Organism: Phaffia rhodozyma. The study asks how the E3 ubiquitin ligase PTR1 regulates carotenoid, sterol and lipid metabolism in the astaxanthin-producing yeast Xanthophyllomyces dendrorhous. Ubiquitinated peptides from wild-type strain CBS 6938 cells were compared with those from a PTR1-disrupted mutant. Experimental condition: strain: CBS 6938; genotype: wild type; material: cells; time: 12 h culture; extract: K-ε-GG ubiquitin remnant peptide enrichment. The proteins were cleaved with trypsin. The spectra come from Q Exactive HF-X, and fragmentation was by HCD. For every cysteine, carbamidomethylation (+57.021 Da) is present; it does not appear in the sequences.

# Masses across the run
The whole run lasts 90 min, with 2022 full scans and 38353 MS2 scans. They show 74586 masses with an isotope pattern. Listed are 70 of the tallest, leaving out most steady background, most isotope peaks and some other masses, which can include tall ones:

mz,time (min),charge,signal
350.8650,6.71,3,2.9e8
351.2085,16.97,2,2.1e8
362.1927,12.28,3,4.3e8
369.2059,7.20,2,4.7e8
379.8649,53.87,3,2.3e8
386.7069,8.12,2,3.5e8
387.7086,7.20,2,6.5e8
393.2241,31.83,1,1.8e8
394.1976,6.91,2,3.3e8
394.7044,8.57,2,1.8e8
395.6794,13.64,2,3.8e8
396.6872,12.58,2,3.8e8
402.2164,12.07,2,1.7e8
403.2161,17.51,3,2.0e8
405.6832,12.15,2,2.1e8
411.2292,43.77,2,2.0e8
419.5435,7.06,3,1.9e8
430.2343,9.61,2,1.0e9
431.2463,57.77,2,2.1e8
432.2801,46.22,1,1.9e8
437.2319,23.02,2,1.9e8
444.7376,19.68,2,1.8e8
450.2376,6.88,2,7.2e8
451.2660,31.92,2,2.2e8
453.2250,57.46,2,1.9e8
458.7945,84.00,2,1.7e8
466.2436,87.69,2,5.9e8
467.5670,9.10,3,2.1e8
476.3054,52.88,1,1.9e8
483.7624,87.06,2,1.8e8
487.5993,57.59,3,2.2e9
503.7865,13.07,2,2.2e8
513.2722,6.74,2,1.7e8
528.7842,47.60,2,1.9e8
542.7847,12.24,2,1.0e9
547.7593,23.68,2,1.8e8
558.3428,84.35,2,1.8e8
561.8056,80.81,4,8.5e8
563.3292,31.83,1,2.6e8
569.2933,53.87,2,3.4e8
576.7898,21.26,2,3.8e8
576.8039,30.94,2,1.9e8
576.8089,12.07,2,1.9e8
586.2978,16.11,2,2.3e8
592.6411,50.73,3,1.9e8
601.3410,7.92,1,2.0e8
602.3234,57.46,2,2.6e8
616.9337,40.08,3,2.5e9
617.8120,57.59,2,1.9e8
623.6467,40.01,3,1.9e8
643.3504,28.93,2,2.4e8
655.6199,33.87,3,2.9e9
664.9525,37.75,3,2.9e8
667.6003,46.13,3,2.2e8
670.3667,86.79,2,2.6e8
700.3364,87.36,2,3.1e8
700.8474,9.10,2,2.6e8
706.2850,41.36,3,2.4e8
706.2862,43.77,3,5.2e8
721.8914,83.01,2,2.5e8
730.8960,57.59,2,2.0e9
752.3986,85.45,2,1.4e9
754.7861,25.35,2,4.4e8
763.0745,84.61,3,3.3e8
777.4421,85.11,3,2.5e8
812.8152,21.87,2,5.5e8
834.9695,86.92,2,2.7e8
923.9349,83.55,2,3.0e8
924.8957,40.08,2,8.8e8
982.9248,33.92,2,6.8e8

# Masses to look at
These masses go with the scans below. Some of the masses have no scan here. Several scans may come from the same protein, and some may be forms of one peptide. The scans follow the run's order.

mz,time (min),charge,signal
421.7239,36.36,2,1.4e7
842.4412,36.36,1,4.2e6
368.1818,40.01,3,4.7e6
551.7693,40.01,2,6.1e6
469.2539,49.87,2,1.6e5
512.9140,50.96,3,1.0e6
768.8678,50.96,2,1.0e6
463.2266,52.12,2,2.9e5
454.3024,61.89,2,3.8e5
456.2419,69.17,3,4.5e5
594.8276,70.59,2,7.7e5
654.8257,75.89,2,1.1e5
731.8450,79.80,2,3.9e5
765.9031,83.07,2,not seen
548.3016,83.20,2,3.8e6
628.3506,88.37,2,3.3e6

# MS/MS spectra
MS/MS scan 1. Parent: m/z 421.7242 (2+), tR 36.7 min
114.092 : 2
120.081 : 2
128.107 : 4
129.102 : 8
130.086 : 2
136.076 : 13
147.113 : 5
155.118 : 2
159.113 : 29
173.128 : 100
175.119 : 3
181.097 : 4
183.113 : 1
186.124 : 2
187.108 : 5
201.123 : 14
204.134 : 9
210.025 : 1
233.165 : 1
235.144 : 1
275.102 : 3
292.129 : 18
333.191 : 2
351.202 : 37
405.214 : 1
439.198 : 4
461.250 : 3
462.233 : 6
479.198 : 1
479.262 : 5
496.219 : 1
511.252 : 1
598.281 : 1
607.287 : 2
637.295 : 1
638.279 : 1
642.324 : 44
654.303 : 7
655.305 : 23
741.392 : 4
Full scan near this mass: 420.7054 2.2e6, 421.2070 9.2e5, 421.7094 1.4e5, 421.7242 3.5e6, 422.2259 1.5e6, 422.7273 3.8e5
Top candidate: TVYQFGK (0.99)
Source protein: Fatty acid synthase complex subunit beta (A0A0F7SU12, Phaffia rhodozyma)
Annotation: {"y(1)": 147.113, "y(2)": 204.134, "y(3)": 351.202, "y(4)": 479.262, "y(5)": 642.324, "y(6)": 741.392, "b(2)": 201.123, "y(1)-H2O": 129.102, "y(1)-NH3": 130.086, "y(2)-H2O": 186.124, "y(2)-NH3": 187.108, "y(3)-H2O": 333.191, "y(4)-H2O": 461.250, "y(4)-NH3": 462.233, "b(2)-H2O": 183.113, "a(2)": 173.128, "internal YQ": 292.129, "internal YQF": 439.198, "internal YQFG": 496.219, "imm. F": 120.081, "imm. Y": 136.076}

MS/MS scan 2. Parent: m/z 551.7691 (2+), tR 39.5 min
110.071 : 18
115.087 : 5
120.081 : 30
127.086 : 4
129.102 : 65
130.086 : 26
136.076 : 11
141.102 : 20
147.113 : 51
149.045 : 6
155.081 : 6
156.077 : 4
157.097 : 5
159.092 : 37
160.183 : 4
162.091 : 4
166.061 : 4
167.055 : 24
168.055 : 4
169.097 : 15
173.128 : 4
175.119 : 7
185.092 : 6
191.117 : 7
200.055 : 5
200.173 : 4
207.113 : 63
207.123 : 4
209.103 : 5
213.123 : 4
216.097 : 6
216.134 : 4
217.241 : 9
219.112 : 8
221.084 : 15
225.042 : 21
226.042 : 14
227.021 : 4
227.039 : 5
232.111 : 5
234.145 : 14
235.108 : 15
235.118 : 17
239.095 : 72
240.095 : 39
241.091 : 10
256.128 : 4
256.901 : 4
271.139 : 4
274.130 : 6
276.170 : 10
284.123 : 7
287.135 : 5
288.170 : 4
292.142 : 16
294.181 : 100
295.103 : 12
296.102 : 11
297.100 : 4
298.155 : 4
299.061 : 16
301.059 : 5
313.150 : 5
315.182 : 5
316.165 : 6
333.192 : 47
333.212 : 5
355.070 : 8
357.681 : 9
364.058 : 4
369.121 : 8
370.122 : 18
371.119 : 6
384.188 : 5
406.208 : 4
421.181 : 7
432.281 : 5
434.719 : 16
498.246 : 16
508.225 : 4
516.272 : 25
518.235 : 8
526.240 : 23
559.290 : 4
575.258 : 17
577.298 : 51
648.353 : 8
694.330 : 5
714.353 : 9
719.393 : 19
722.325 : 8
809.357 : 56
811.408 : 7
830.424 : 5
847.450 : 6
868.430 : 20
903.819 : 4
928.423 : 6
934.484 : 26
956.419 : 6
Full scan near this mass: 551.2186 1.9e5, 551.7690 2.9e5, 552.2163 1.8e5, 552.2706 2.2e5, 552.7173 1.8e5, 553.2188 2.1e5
Top candidate: SFGPHPADFK (0.99)
Source protein: Fatty acid synthase complex subunit beta (A0A0F7SU12, Phaffia rhodozyma)
Annotation: {"y(1)": 147.113, "y(2)": 294.181, "y(5)": 577.298, "y(6)": 714.353, "y(6)²⁺": 357.681, "y(7)": 811.408, "y(7)²⁺": 406.208, "y(8)": 868.430, "y(8)²⁺": 434.719, "b(2)": 235.108, "b(5)": 526.240, "b(7)": 694.330, "b(8)": 809.357, "b(9)": 956.419, "y(1)-H2O": 129.102, "y(1)-NH3": 130.086, "y(2)-H2O": 276.170, "y(5)-H2O": 559.290, "b(5)-H2O": 508.225, "a(2)": 207.113, "a(5)": 498.246, "internal PAD": 284.123, "internal GPH": 292.142, "internal HPAD": 421.181, "internal PHPAD": 518.235, "imm. H": 110.071, "imm. F": 120.081}

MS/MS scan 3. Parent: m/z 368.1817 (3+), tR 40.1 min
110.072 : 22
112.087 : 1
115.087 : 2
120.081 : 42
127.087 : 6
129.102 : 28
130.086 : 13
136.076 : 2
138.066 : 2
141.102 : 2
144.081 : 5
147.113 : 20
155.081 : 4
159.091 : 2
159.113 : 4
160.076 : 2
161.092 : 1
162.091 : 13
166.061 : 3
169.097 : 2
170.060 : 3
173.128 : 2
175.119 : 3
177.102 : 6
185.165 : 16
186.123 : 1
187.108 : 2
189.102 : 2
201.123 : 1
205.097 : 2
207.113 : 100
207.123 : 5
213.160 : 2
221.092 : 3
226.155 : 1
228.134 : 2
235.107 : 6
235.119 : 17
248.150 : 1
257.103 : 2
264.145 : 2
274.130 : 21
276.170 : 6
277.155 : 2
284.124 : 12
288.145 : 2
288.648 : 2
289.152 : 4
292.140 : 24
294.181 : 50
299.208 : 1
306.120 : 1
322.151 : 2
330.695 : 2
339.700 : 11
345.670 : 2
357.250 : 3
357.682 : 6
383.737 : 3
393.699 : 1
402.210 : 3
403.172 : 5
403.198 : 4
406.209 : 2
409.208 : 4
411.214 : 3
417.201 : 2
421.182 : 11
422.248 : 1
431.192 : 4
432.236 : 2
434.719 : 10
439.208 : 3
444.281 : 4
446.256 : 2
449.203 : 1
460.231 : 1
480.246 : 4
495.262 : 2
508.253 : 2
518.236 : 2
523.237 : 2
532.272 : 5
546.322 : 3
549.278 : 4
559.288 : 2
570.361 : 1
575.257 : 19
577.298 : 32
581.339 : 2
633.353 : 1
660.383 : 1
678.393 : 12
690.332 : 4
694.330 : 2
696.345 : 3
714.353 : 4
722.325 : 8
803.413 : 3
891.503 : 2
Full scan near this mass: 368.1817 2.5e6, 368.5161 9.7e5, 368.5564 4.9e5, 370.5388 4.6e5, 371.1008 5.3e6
The same neutral mass as scan 2, in a different charge state. Shared peaks include that scan's b(7), y(1), y(2), y(5), y(6), y(6)²⁺, y(7)²⁺ and y(8)²⁺.
Top candidate: SFGPHPADFK (0.99)
Source protein: Fatty acid synthase complex subunit beta (A0A0F7SU12, Phaffia rhodozyma)
Annotation: {"y(1)": 147.113, "y(2)": 294.181, "y(3)": 409.208, "y(4)": 480.246, "y(5)": 577.298, "y(5)²⁺": 289.152, "y(6)": 714.353, "y(6)²⁺": 357.682, "y(7)²⁺": 406.209, "y(8)²⁺": 434.719, "y(9)²⁺": 508.253, "b(2)": 235.107, "b(7)": 694.330, "y(1)-H2O": 129.102, "y(1)-NH3": 130.086, "y(2)-H2O": 276.170, "y(2)-NH3": 277.155, "y(5)-H2O": 559.288, "y(6)-H2O": 696.345, "a(2)": 207.113, "internal GP-CO": 127.087, "internal PA-CO": 141.102, "internal GP": 155.081, "internal PA": 169.097, "internal FG-CO": 177.102, "internal FG": 205.097, "internal PH-CO": 207.123, "internal PH": 235.119, "internal PAD": 284.124, "internal GPH": 292.140, "internal HPAD": 421.182, "internal PADF": 431.192, "internal FGPH": 439.208, "internal PHPAD": 518.236, "imm. H": 110.072, "imm. F": 120.081}

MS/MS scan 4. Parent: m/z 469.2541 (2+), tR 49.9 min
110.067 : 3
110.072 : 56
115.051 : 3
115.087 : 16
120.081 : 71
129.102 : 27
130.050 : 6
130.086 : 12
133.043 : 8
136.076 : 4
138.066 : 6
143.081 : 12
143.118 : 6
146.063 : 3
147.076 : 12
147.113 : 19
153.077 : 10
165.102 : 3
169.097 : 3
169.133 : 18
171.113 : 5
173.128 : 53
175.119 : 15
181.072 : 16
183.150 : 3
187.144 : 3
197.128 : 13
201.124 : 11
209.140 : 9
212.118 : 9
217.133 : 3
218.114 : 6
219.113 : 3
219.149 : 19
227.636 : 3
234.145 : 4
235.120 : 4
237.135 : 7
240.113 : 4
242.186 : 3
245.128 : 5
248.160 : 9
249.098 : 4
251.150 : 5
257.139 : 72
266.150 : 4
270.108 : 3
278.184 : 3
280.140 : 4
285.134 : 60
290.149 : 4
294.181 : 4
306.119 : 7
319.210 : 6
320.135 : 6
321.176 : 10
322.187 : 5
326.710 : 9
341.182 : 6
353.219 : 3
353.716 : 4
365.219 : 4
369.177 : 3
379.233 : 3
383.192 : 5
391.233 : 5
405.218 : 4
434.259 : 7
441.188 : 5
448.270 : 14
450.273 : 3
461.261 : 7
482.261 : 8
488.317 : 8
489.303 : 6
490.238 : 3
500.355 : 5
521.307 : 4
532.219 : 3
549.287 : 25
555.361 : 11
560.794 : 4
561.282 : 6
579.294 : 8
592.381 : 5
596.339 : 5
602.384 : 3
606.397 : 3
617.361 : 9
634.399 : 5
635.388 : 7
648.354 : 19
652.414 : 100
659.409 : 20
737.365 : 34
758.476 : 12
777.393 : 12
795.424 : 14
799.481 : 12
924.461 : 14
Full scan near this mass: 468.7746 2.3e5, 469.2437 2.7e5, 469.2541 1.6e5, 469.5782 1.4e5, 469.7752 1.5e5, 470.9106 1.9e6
Top candidate: AAFVDLSSK (0.99)
Source protein: Fatty acid synthase complex subunit beta (A0A0F7SU12, Phaffia rhodozyma)
Annotation: {"y(1)": 147.113, "y(2)": 234.145, "y(3)": 321.176, "y(4)": 434.259, "y(5)": 549.287, "y(6)": 648.354, "y(7)": 795.424, "b(2)": 143.081, "b(3)": 290.149, "y(1)-H2O": 129.102, "y(1)-NH3": 130.086, "a(2)": 115.087, "imm. F": 120.081}

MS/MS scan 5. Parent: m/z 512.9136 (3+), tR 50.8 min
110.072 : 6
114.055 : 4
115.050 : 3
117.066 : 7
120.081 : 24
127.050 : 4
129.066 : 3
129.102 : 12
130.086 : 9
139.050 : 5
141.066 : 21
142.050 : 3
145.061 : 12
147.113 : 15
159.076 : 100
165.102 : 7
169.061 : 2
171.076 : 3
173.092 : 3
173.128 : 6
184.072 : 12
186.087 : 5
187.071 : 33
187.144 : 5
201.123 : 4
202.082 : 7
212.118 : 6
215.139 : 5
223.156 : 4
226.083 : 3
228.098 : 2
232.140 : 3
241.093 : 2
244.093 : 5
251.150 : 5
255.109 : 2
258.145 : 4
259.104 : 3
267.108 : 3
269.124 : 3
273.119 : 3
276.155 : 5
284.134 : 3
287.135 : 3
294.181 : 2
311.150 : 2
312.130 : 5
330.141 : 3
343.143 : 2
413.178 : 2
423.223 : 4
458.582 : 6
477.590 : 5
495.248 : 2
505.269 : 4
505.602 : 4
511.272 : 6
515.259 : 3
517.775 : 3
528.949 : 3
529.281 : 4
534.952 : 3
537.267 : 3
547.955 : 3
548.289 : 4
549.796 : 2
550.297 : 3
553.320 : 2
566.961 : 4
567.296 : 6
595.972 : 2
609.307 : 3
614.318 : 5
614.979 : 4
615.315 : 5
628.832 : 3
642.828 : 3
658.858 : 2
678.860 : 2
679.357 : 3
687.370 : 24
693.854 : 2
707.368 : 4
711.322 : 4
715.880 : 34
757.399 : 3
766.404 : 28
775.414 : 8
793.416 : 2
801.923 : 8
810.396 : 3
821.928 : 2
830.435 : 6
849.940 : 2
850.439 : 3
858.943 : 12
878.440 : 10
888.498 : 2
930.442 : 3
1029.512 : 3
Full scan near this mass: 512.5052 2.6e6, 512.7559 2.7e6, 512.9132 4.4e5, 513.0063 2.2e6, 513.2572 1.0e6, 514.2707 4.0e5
Top candidate: FCSIVENHGQAFK (0.90)
Source protein: Fatty acid synthase complex subunit beta (A0A0F7SU12, Phaffia rhodozyma)
Annotation: {"y(1)": 147.113, "y(2)": 294.181, "y(5)": 550.297, "y(8)": 930.442, "y(9)": 1029.512, "y(9)²⁺": 515.259, "y(11)²⁺": 615.315, "y(1)-H2O": 129.102, "y(1)-NH3": 130.086, "imm. H": 110.072, "imm. F": 120.081}

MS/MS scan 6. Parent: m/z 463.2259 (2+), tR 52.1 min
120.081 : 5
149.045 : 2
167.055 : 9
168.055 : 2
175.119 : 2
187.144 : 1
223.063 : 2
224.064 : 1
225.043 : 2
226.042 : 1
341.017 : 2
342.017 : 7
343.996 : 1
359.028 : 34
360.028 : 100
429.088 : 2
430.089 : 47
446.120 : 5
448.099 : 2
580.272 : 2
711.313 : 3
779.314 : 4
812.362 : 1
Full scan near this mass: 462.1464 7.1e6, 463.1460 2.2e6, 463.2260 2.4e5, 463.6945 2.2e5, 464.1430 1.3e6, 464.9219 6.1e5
Top candidate: LTMFEER (0.90)
Source protein: Fatty acid synthase complex subunit beta (A0A0F7SU12, Phaffia rhodozyma)
Annotation: {"y(1)": 175.119, "y(4)": 580.272, "y(5)": 711.313, "y(6)": 812.362, "a(2)": 187.144, "imm. F": 120.081}

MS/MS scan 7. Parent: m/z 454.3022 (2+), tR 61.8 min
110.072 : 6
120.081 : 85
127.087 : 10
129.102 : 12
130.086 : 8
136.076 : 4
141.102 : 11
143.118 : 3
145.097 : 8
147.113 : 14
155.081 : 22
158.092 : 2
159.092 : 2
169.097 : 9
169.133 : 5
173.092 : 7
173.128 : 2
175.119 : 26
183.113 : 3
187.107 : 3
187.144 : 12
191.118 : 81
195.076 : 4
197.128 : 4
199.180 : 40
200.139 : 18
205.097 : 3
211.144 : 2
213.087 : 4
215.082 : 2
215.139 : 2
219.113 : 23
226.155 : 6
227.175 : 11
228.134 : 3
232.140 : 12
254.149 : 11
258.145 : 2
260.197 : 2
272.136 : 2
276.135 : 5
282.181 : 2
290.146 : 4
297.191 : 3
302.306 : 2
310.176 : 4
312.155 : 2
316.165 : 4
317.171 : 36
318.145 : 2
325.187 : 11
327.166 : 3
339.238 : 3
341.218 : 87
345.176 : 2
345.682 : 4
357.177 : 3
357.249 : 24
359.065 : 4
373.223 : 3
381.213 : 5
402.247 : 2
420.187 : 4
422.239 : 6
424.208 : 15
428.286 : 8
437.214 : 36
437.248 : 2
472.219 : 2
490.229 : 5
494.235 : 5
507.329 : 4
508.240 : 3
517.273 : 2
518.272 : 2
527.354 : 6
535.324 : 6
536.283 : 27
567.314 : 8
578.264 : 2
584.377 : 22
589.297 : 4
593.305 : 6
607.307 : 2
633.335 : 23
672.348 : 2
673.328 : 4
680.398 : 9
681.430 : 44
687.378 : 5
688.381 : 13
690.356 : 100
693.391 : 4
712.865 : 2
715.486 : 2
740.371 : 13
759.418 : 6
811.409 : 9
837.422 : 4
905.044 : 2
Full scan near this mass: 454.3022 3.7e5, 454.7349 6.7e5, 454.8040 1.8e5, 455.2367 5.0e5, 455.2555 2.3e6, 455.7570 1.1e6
Top candidate: LLPGVAPLK (0.98)
Source protein: Fatty acid synthase complex subunit beta (A0A0F7SU12, Phaffia rhodozyma)
Annotation: {"y(1)": 147.113, "y(2)": 260.197, "y(3)": 357.249, "y(4)": 428.286, "y(5)": 527.354, "y(6)": 584.377, "y(7)": 681.430, "y(7)²⁺": 341.218, "b(2)": 227.175, "y(1)-H2O": 129.102, "y(1)-NH3": 130.086, "y(3)-H2O": 339.238, "a(2)": 199.180, "internal GVA": 228.134, "internal PGV": 254.149, "internal APL": 282.181, "internal PGVA": 325.187, "internal PGVAP": 422.239, "internal PGVAPL": 535.324}
Apparently also in the isolation window: AFGPVFDR, 2+, precursor 454.73. Ions: y(1) 175.119, b(2) 219.113, b(3) 276.135, y(2) 290.146, y(3) 437.214, y(4) 536.283, y(5) 633.335, y(6) 690.356, y(7) 837.422

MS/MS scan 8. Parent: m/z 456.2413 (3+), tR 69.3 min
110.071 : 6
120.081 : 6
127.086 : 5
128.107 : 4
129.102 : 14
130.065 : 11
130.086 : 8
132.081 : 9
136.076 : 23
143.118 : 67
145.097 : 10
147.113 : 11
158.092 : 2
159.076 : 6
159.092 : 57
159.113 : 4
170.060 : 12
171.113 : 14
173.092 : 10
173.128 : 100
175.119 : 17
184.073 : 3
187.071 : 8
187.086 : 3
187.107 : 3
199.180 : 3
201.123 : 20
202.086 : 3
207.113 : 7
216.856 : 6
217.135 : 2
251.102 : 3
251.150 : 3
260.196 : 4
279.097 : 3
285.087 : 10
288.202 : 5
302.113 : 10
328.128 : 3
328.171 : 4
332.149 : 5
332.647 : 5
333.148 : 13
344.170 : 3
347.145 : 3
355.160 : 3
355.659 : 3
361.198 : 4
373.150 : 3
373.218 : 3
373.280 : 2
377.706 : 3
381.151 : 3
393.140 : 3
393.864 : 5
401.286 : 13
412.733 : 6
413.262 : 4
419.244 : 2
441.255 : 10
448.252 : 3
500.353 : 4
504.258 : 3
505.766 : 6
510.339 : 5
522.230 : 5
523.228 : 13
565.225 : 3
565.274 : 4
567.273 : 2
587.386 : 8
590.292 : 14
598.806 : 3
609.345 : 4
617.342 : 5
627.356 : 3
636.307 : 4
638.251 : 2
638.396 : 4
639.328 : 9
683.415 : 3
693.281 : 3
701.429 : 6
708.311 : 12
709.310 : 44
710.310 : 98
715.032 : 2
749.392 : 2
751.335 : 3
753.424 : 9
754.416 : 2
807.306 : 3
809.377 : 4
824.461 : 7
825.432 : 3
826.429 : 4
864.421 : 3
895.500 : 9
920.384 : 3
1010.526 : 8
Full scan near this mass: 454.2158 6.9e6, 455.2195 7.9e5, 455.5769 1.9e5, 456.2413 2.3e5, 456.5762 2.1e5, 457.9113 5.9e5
Top candidate: AVWDAADQHLLK (0.99)
Source protein: Fatty acid synthase complex subunit beta (A0A0F7SU12, Phaffia rhodozyma)
Annotation: {"y(1)": 147.113, "y(2)": 260.196, "y(3)": 373.280, "y(4)": 510.339, "y(5)": 638.396, "y(6)": 753.424, "y(7)": 824.461, "y(7)²⁺": 412.733, "y(8)": 895.500, "y(8)²⁺": 448.252, "y(9)": 1010.526, "y(9)²⁺": 505.766, "y(10)²⁺": 598.806, "b(2)": 171.113, "y(1)-H2O": 129.102, "y(1)-NH3": 130.086, "y(10)-NH3²⁺": 590.292, "y(11)-H2O²⁺": 639.328, "a(2)": 143.118, "internal WDA": 373.150, "internal DQH": 381.151, "imm. H": 110.071, "imm. W": 159.092}

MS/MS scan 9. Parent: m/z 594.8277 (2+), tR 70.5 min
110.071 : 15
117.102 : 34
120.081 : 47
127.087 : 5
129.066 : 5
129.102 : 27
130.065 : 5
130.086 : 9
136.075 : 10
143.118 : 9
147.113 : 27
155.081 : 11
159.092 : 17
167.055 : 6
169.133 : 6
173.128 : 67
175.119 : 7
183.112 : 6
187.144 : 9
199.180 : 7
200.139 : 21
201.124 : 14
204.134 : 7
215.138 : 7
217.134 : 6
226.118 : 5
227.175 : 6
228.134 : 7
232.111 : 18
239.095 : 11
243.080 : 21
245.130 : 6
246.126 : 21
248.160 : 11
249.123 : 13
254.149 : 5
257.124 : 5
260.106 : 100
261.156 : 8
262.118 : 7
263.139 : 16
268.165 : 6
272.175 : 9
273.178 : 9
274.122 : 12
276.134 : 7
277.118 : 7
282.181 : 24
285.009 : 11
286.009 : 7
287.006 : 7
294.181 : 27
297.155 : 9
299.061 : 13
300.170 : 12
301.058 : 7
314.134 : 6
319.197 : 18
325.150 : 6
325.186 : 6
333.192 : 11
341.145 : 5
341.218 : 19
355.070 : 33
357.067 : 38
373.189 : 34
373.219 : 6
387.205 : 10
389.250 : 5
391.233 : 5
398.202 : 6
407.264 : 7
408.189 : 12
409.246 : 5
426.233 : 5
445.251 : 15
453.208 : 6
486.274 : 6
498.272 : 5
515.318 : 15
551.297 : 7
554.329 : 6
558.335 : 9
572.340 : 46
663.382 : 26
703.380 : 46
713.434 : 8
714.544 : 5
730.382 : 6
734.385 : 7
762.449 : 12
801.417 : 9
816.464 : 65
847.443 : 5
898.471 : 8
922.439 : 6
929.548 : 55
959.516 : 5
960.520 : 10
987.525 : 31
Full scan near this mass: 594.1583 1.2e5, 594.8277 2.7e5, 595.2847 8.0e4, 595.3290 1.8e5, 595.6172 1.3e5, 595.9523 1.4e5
Top candidate: VCILMGPVATK (0.99)
Source protein: Fatty acid synthase complex subunit beta (A0A0F7SU12, Phaffia rhodozyma)
Annotation: {"y(1)": 147.113, "y(2)": 248.160, "y(3)": 319.197, "y(5)": 515.318, "y(6)": 572.340, "y(7)": 703.380, "y(8)": 816.464, "y(9)": 929.548, "b(2)": 260.106, "b(3)": 373.189, "b(4)": 486.274, "y(1)-H2O": 129.102, "y(1)-NH3": 130.086, "y(6)-H2O": 554.329, "a(2)": 232.111, "internal GPV": 254.149, "internal PVA": 268.165, "internal GPVA": 325.186, "internal CIL": 387.205}

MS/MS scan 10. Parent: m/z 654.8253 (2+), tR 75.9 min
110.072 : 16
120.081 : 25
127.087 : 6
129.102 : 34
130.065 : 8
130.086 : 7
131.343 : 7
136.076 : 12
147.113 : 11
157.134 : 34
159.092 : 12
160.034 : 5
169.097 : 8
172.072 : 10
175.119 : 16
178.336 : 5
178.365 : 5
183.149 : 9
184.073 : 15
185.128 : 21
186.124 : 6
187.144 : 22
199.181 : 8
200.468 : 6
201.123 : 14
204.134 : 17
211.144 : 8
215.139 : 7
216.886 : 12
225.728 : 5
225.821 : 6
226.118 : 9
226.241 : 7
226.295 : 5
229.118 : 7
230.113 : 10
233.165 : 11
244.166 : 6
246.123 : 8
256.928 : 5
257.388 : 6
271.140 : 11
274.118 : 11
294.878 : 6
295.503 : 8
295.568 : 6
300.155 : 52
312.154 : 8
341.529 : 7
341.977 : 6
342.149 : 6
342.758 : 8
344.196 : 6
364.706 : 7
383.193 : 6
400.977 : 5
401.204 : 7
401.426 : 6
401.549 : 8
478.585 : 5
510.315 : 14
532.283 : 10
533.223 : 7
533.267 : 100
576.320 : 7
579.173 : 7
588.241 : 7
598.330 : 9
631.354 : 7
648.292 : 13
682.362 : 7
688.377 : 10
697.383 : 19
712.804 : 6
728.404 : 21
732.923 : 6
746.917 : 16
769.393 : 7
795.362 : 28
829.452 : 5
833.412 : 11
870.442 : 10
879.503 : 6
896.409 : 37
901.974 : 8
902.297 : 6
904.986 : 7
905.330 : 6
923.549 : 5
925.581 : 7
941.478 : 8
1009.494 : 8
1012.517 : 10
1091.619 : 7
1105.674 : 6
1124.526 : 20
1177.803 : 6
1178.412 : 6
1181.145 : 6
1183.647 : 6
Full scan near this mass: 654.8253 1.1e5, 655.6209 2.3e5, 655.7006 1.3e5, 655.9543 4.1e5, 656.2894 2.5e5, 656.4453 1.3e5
Top candidate: ALDLTFDPSSSR (0.99)
Source protein: Fatty acid synthase complex subunit beta (A0A0F7SU12, Phaffia rhodozyma)
Annotation: {"y(1)": 175.119, "y(5)": 533.267, "y(6)": 648.292, "y(7)": 795.362, "y(8)": 896.409, "y(9)": 1009.494, "y(10)": 1124.526, "b(2)": 185.128, "b(3)": 300.155, "a(2)": 157.134, "imm. F": 120.081}

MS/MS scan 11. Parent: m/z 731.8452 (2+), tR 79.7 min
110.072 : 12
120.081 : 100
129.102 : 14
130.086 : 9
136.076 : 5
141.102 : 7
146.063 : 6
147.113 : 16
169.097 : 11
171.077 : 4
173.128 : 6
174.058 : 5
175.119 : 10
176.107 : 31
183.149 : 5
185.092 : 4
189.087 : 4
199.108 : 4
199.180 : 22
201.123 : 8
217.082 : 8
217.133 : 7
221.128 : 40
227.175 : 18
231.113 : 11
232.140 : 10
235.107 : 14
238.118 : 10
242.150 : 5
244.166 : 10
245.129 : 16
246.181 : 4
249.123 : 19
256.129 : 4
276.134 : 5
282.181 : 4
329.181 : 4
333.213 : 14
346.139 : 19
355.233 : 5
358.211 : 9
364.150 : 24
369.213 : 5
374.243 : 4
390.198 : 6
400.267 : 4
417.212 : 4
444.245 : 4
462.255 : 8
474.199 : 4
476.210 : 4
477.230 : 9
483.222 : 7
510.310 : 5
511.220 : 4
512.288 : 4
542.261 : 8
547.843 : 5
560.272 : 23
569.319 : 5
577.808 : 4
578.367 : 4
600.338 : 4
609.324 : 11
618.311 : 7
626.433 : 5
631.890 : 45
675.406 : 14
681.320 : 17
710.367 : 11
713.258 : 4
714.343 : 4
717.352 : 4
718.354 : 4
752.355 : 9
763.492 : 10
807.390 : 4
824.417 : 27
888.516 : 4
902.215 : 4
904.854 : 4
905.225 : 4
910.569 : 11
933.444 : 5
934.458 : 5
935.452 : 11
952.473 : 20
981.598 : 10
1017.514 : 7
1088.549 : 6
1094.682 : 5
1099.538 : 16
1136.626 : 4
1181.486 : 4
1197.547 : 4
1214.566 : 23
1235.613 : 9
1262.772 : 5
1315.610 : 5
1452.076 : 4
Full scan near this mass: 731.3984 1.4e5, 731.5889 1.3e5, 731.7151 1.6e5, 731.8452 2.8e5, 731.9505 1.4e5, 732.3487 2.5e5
Top candidate: FTDFQNTFESVK (0.99)
Source protein: Fatty acid synthase complex subunit beta (A0A0F7SU12, Phaffia rhodozyma)
Annotation: {"y(1)": 147.113, "y(2)": 246.181, "y(3)": 333.213, "y(4)": 462.255, "y(5)": 609.324, "y(6)": 710.367, "y(7)": 824.417, "y(8)": 952.473, "y(9)": 1099.538, "y(10)": 1214.566, "y(11)": 1315.610, "b(2)": 249.123, "b(3)": 364.150, "b(4)": 511.220, "y(1)-H2O": 129.102, "y(1)-NH3": 130.086, "y(4)-H2O": 444.245, "y(7)-NH3": 807.390, "y(8)-H2O": 934.458, "y(8)-NH3": 935.452, "y(10)-NH3": 1197.547, "b(2)-H2O": 231.113, "b(3)-H2O": 346.139, "a(2)": 221.128, "a(4)": 483.222, "internal TD-CO": 189.087, "internal TD": 217.082, "internal FQ": 276.134, "imm. F": 120.081}

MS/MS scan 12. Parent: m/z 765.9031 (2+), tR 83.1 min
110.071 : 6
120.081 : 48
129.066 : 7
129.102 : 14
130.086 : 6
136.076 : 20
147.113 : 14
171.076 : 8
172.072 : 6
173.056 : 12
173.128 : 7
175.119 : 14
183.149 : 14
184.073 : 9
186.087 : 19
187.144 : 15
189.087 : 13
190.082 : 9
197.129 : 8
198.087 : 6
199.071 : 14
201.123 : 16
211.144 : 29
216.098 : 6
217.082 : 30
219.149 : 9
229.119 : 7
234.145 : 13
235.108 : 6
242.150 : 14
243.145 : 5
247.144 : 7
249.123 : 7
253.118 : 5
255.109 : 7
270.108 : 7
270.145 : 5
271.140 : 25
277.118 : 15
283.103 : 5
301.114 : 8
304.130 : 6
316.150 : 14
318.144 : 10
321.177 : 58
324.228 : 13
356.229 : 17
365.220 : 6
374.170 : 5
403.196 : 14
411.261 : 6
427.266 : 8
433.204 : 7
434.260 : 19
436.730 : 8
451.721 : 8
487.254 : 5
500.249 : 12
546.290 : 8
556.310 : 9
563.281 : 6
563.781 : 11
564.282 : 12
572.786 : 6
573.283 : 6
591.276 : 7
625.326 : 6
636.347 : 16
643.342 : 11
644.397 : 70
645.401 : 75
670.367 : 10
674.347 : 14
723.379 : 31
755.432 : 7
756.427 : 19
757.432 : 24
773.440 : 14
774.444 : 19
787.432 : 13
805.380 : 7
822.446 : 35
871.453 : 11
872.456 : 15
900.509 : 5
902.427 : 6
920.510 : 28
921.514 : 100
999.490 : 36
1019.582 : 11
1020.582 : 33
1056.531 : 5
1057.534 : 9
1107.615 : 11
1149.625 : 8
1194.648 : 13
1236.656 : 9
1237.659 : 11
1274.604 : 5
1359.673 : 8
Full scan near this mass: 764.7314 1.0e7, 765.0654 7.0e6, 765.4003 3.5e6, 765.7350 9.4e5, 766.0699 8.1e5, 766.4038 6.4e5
Top candidate: TSFSSVVVSGAAYVR selected as M+1 (0.99)
Source protein: Fatty acid synthase complex subunit beta (A0A0F7SU12, Phaffia rhodozyma)
Annotation: {"y(1)": 175.119, "y(6)": 636.347, "y(7)": 723.379, "y(8)": 822.446, "y(9)": 921.514, "y(10)": 1020.582, "y(11)": 1107.615, "y(12)": 1194.648, "b(2)": 189.087, "b(2)-H2O": 171.076, "b(3)-H2O": 318.144, "b(6)-H2O": 591.276, "internal SGA-H2O": 198.087, "internal SGA": 216.098, "imm. F": 120.081, "imm. Y": 136.076}

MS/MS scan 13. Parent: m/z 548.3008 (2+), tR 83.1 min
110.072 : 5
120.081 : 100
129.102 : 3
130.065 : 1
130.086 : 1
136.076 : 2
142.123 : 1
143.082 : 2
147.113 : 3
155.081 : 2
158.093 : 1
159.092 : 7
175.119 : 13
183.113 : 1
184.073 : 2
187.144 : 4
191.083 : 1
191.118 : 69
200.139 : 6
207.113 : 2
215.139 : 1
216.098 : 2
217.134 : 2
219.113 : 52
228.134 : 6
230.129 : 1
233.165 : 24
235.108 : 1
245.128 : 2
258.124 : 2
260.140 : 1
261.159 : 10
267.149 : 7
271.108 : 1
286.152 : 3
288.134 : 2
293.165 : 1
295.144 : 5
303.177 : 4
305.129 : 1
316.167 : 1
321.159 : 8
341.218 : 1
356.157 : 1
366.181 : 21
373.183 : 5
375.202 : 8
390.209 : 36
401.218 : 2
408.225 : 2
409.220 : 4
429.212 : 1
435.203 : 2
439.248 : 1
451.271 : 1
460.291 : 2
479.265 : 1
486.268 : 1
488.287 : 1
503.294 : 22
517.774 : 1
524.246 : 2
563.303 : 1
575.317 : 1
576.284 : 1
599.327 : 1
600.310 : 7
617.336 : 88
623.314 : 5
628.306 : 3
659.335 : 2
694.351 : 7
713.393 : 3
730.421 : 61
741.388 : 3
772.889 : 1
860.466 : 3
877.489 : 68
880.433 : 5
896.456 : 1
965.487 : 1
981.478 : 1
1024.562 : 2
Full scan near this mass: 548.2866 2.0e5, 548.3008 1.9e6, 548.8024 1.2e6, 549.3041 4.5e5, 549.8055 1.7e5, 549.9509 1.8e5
Top candidate: AFFLNISQR (0.99)
Source protein: Fatty acid synthase complex subunit beta (A0A0F7SU12, Phaffia rhodozyma)
Annotation: {"y(1)": 175.119, "y(2)": 303.177, "y(3)": 390.209, "y(4)": 503.294, "y(5)": 617.336, "y(6)": 730.421, "y(7)": 877.489, "y(7)²⁺": 439.248, "y(8)": 1024.562, "b(2)": 219.113, "b(3)": 366.181, "b(4)": 479.265, "y(1)-NH3": 158.093, "y(2)-NH3": 286.152, "y(3)-NH3": 373.183, "y(4)-NH3": 486.268, "y(5)-H2O": 599.327, "y(5)-NH3": 600.310, "y(6)-NH3": 713.393, "y(7)-NH3": 860.466, "b(5)-NH3": 576.284, "a(2)": 191.118, "a(4)": 451.271, "internal LN-CO": 200.139, "internal SQ": 216.098, "internal LN": 228.134, "internal FL-CO": 233.165, "internal FL": 261.159, "internal FF-CO": 267.149, "internal FF": 295.144, "internal LNI": 341.218, "internal FLN": 375.202, "internal FFL": 408.225, "internal FLNI": 488.287, "imm. F": 120.081}

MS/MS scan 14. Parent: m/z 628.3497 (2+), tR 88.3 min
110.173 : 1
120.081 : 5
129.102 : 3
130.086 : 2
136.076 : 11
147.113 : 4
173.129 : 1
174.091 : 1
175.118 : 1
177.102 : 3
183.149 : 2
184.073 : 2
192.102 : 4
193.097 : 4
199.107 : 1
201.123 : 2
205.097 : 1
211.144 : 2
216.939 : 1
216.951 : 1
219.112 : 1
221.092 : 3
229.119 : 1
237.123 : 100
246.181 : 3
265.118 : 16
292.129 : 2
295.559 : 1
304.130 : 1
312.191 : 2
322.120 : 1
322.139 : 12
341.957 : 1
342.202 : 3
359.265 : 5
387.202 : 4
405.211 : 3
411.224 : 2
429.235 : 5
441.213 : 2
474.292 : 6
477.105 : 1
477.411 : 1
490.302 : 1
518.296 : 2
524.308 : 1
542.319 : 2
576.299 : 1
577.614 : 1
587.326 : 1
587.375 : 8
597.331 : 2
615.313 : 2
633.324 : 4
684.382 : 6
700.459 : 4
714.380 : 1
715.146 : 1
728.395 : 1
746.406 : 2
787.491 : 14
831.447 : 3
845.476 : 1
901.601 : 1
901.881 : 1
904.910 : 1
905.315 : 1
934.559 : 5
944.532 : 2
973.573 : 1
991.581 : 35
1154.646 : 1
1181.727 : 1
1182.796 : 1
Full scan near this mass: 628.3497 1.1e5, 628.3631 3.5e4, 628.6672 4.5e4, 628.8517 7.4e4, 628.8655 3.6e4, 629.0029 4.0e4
Top candidate: TYGFSIIDIVK (0.99)
Source protein: Fatty acid synthase complex subunit beta (A0A0F7SU12, Phaffia rhodozyma)
Annotation: {"y(1)": 147.113, "y(2)": 246.181, "y(3)": 359.265, "y(4)": 474.292, "y(5)": 587.375, "y(6)": 700.459, "y(7)": 787.491, "y(8)": 934.559, "y(9)": 991.581, "y(10)": 1154.646, "b(2)": 265.118, "b(3)": 322.139, "y(1)-H2O": 129.102, "y(1)-NH3": 130.086, "y(9)-H2O": 973.573, "b(3)-H2O": 304.130, "a(2)": 237.123, "internal SI-CO": 173.129, "internal GF-CO": 177.102, "internal YG-CO": 193.097, "internal SI": 201.123, "internal GF": 205.097, "internal YG": 221.092, "internal ID": 229.119, "internal GFS": 292.129, "internal IID": 342.202, "internal GFSI": 405.211, "internal SIID": 429.235, "imm. F": 120.081, "imm. Y": 136.076}
Apparently also in the isolation window: TPILFPFPPAR, 2+, precursor 628.37. Ions: y(1) 175.118, b(2) 199.107, b(3) 312.191, y(5) 587.326, y(6) 684.382, y(7) 831.447, y(8) 944.532

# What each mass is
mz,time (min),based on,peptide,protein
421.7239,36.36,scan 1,TVYQFGK,Fatty acid synthase complex subunit beta (A0A0F7SU12)
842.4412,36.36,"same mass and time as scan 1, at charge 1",TVYQFGK,Fatty acid synthase complex subunit beta (A0A0F7SU12)
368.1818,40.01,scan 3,SFGPHPADFK,Fatty acid synthase complex subunit beta (A0A0F7SU12)
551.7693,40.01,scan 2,SFGPHPADFK,Fatty acid synthase complex subunit beta (A0A0F7SU12)
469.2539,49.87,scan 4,AAFVDLSSK,Fatty acid synthase complex subunit beta (A0A0F7SU12)
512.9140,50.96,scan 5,FCSIVENHGQAFK,Fatty acid synthase complex subunit beta (A0A0F7SU12)
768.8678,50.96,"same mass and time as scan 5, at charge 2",FCSIVENHGQAFK,Fatty acid synthase complex subunit beta (A0A0F7SU12)
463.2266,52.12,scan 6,LTMFEER,Fatty acid synthase complex subunit beta (A0A0F7SU12)
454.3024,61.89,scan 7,LLPGVAPLK,Fatty acid synthase complex subunit beta (A0A0F7SU12)
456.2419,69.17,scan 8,AVWDAADQHLLK,Fatty acid synthase complex subunit beta (A0A0F7SU12)
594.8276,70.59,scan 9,VCILMGPVATK,Fatty acid synthase complex subunit beta (A0A0F7SU12)
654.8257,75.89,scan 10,ALDLTFDPSSSR,Fatty acid synthase complex subunit beta (A0A0F7SU12)
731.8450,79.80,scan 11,FTDFQNTFESVK,Fatty acid synthase complex subunit beta (A0A0F7SU12)
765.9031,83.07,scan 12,TSFSSVVVSGAAYVR selected as M+1,Fatty acid synthase complex subunit beta (A0A0F7SU12)
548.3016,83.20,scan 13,AFFLNISQR,Fatty acid synthase complex subunit beta (A0A0F7SU12)
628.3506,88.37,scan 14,TYGFSIIDIVK,Fatty acid synthase complex subunit beta (A0A0F7SU12)

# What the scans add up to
- Scans 1, 2, 3, 4, 5, 6, 7, 8, 9, 10, 11, 12, 13 and 14: 13 peptides of Fatty acid synthase complex subunit beta (A0A0F7SU12, Phaffia rhodozyma). These scans cover residues 1037-1045, 1087-1097, 1162-1168, 1242-1263, 1266-1272, 1344-1356, 1403-1411, 1460-1471, 1523-1537, 1738-1760 and 1833-1841 of its 1910 residues.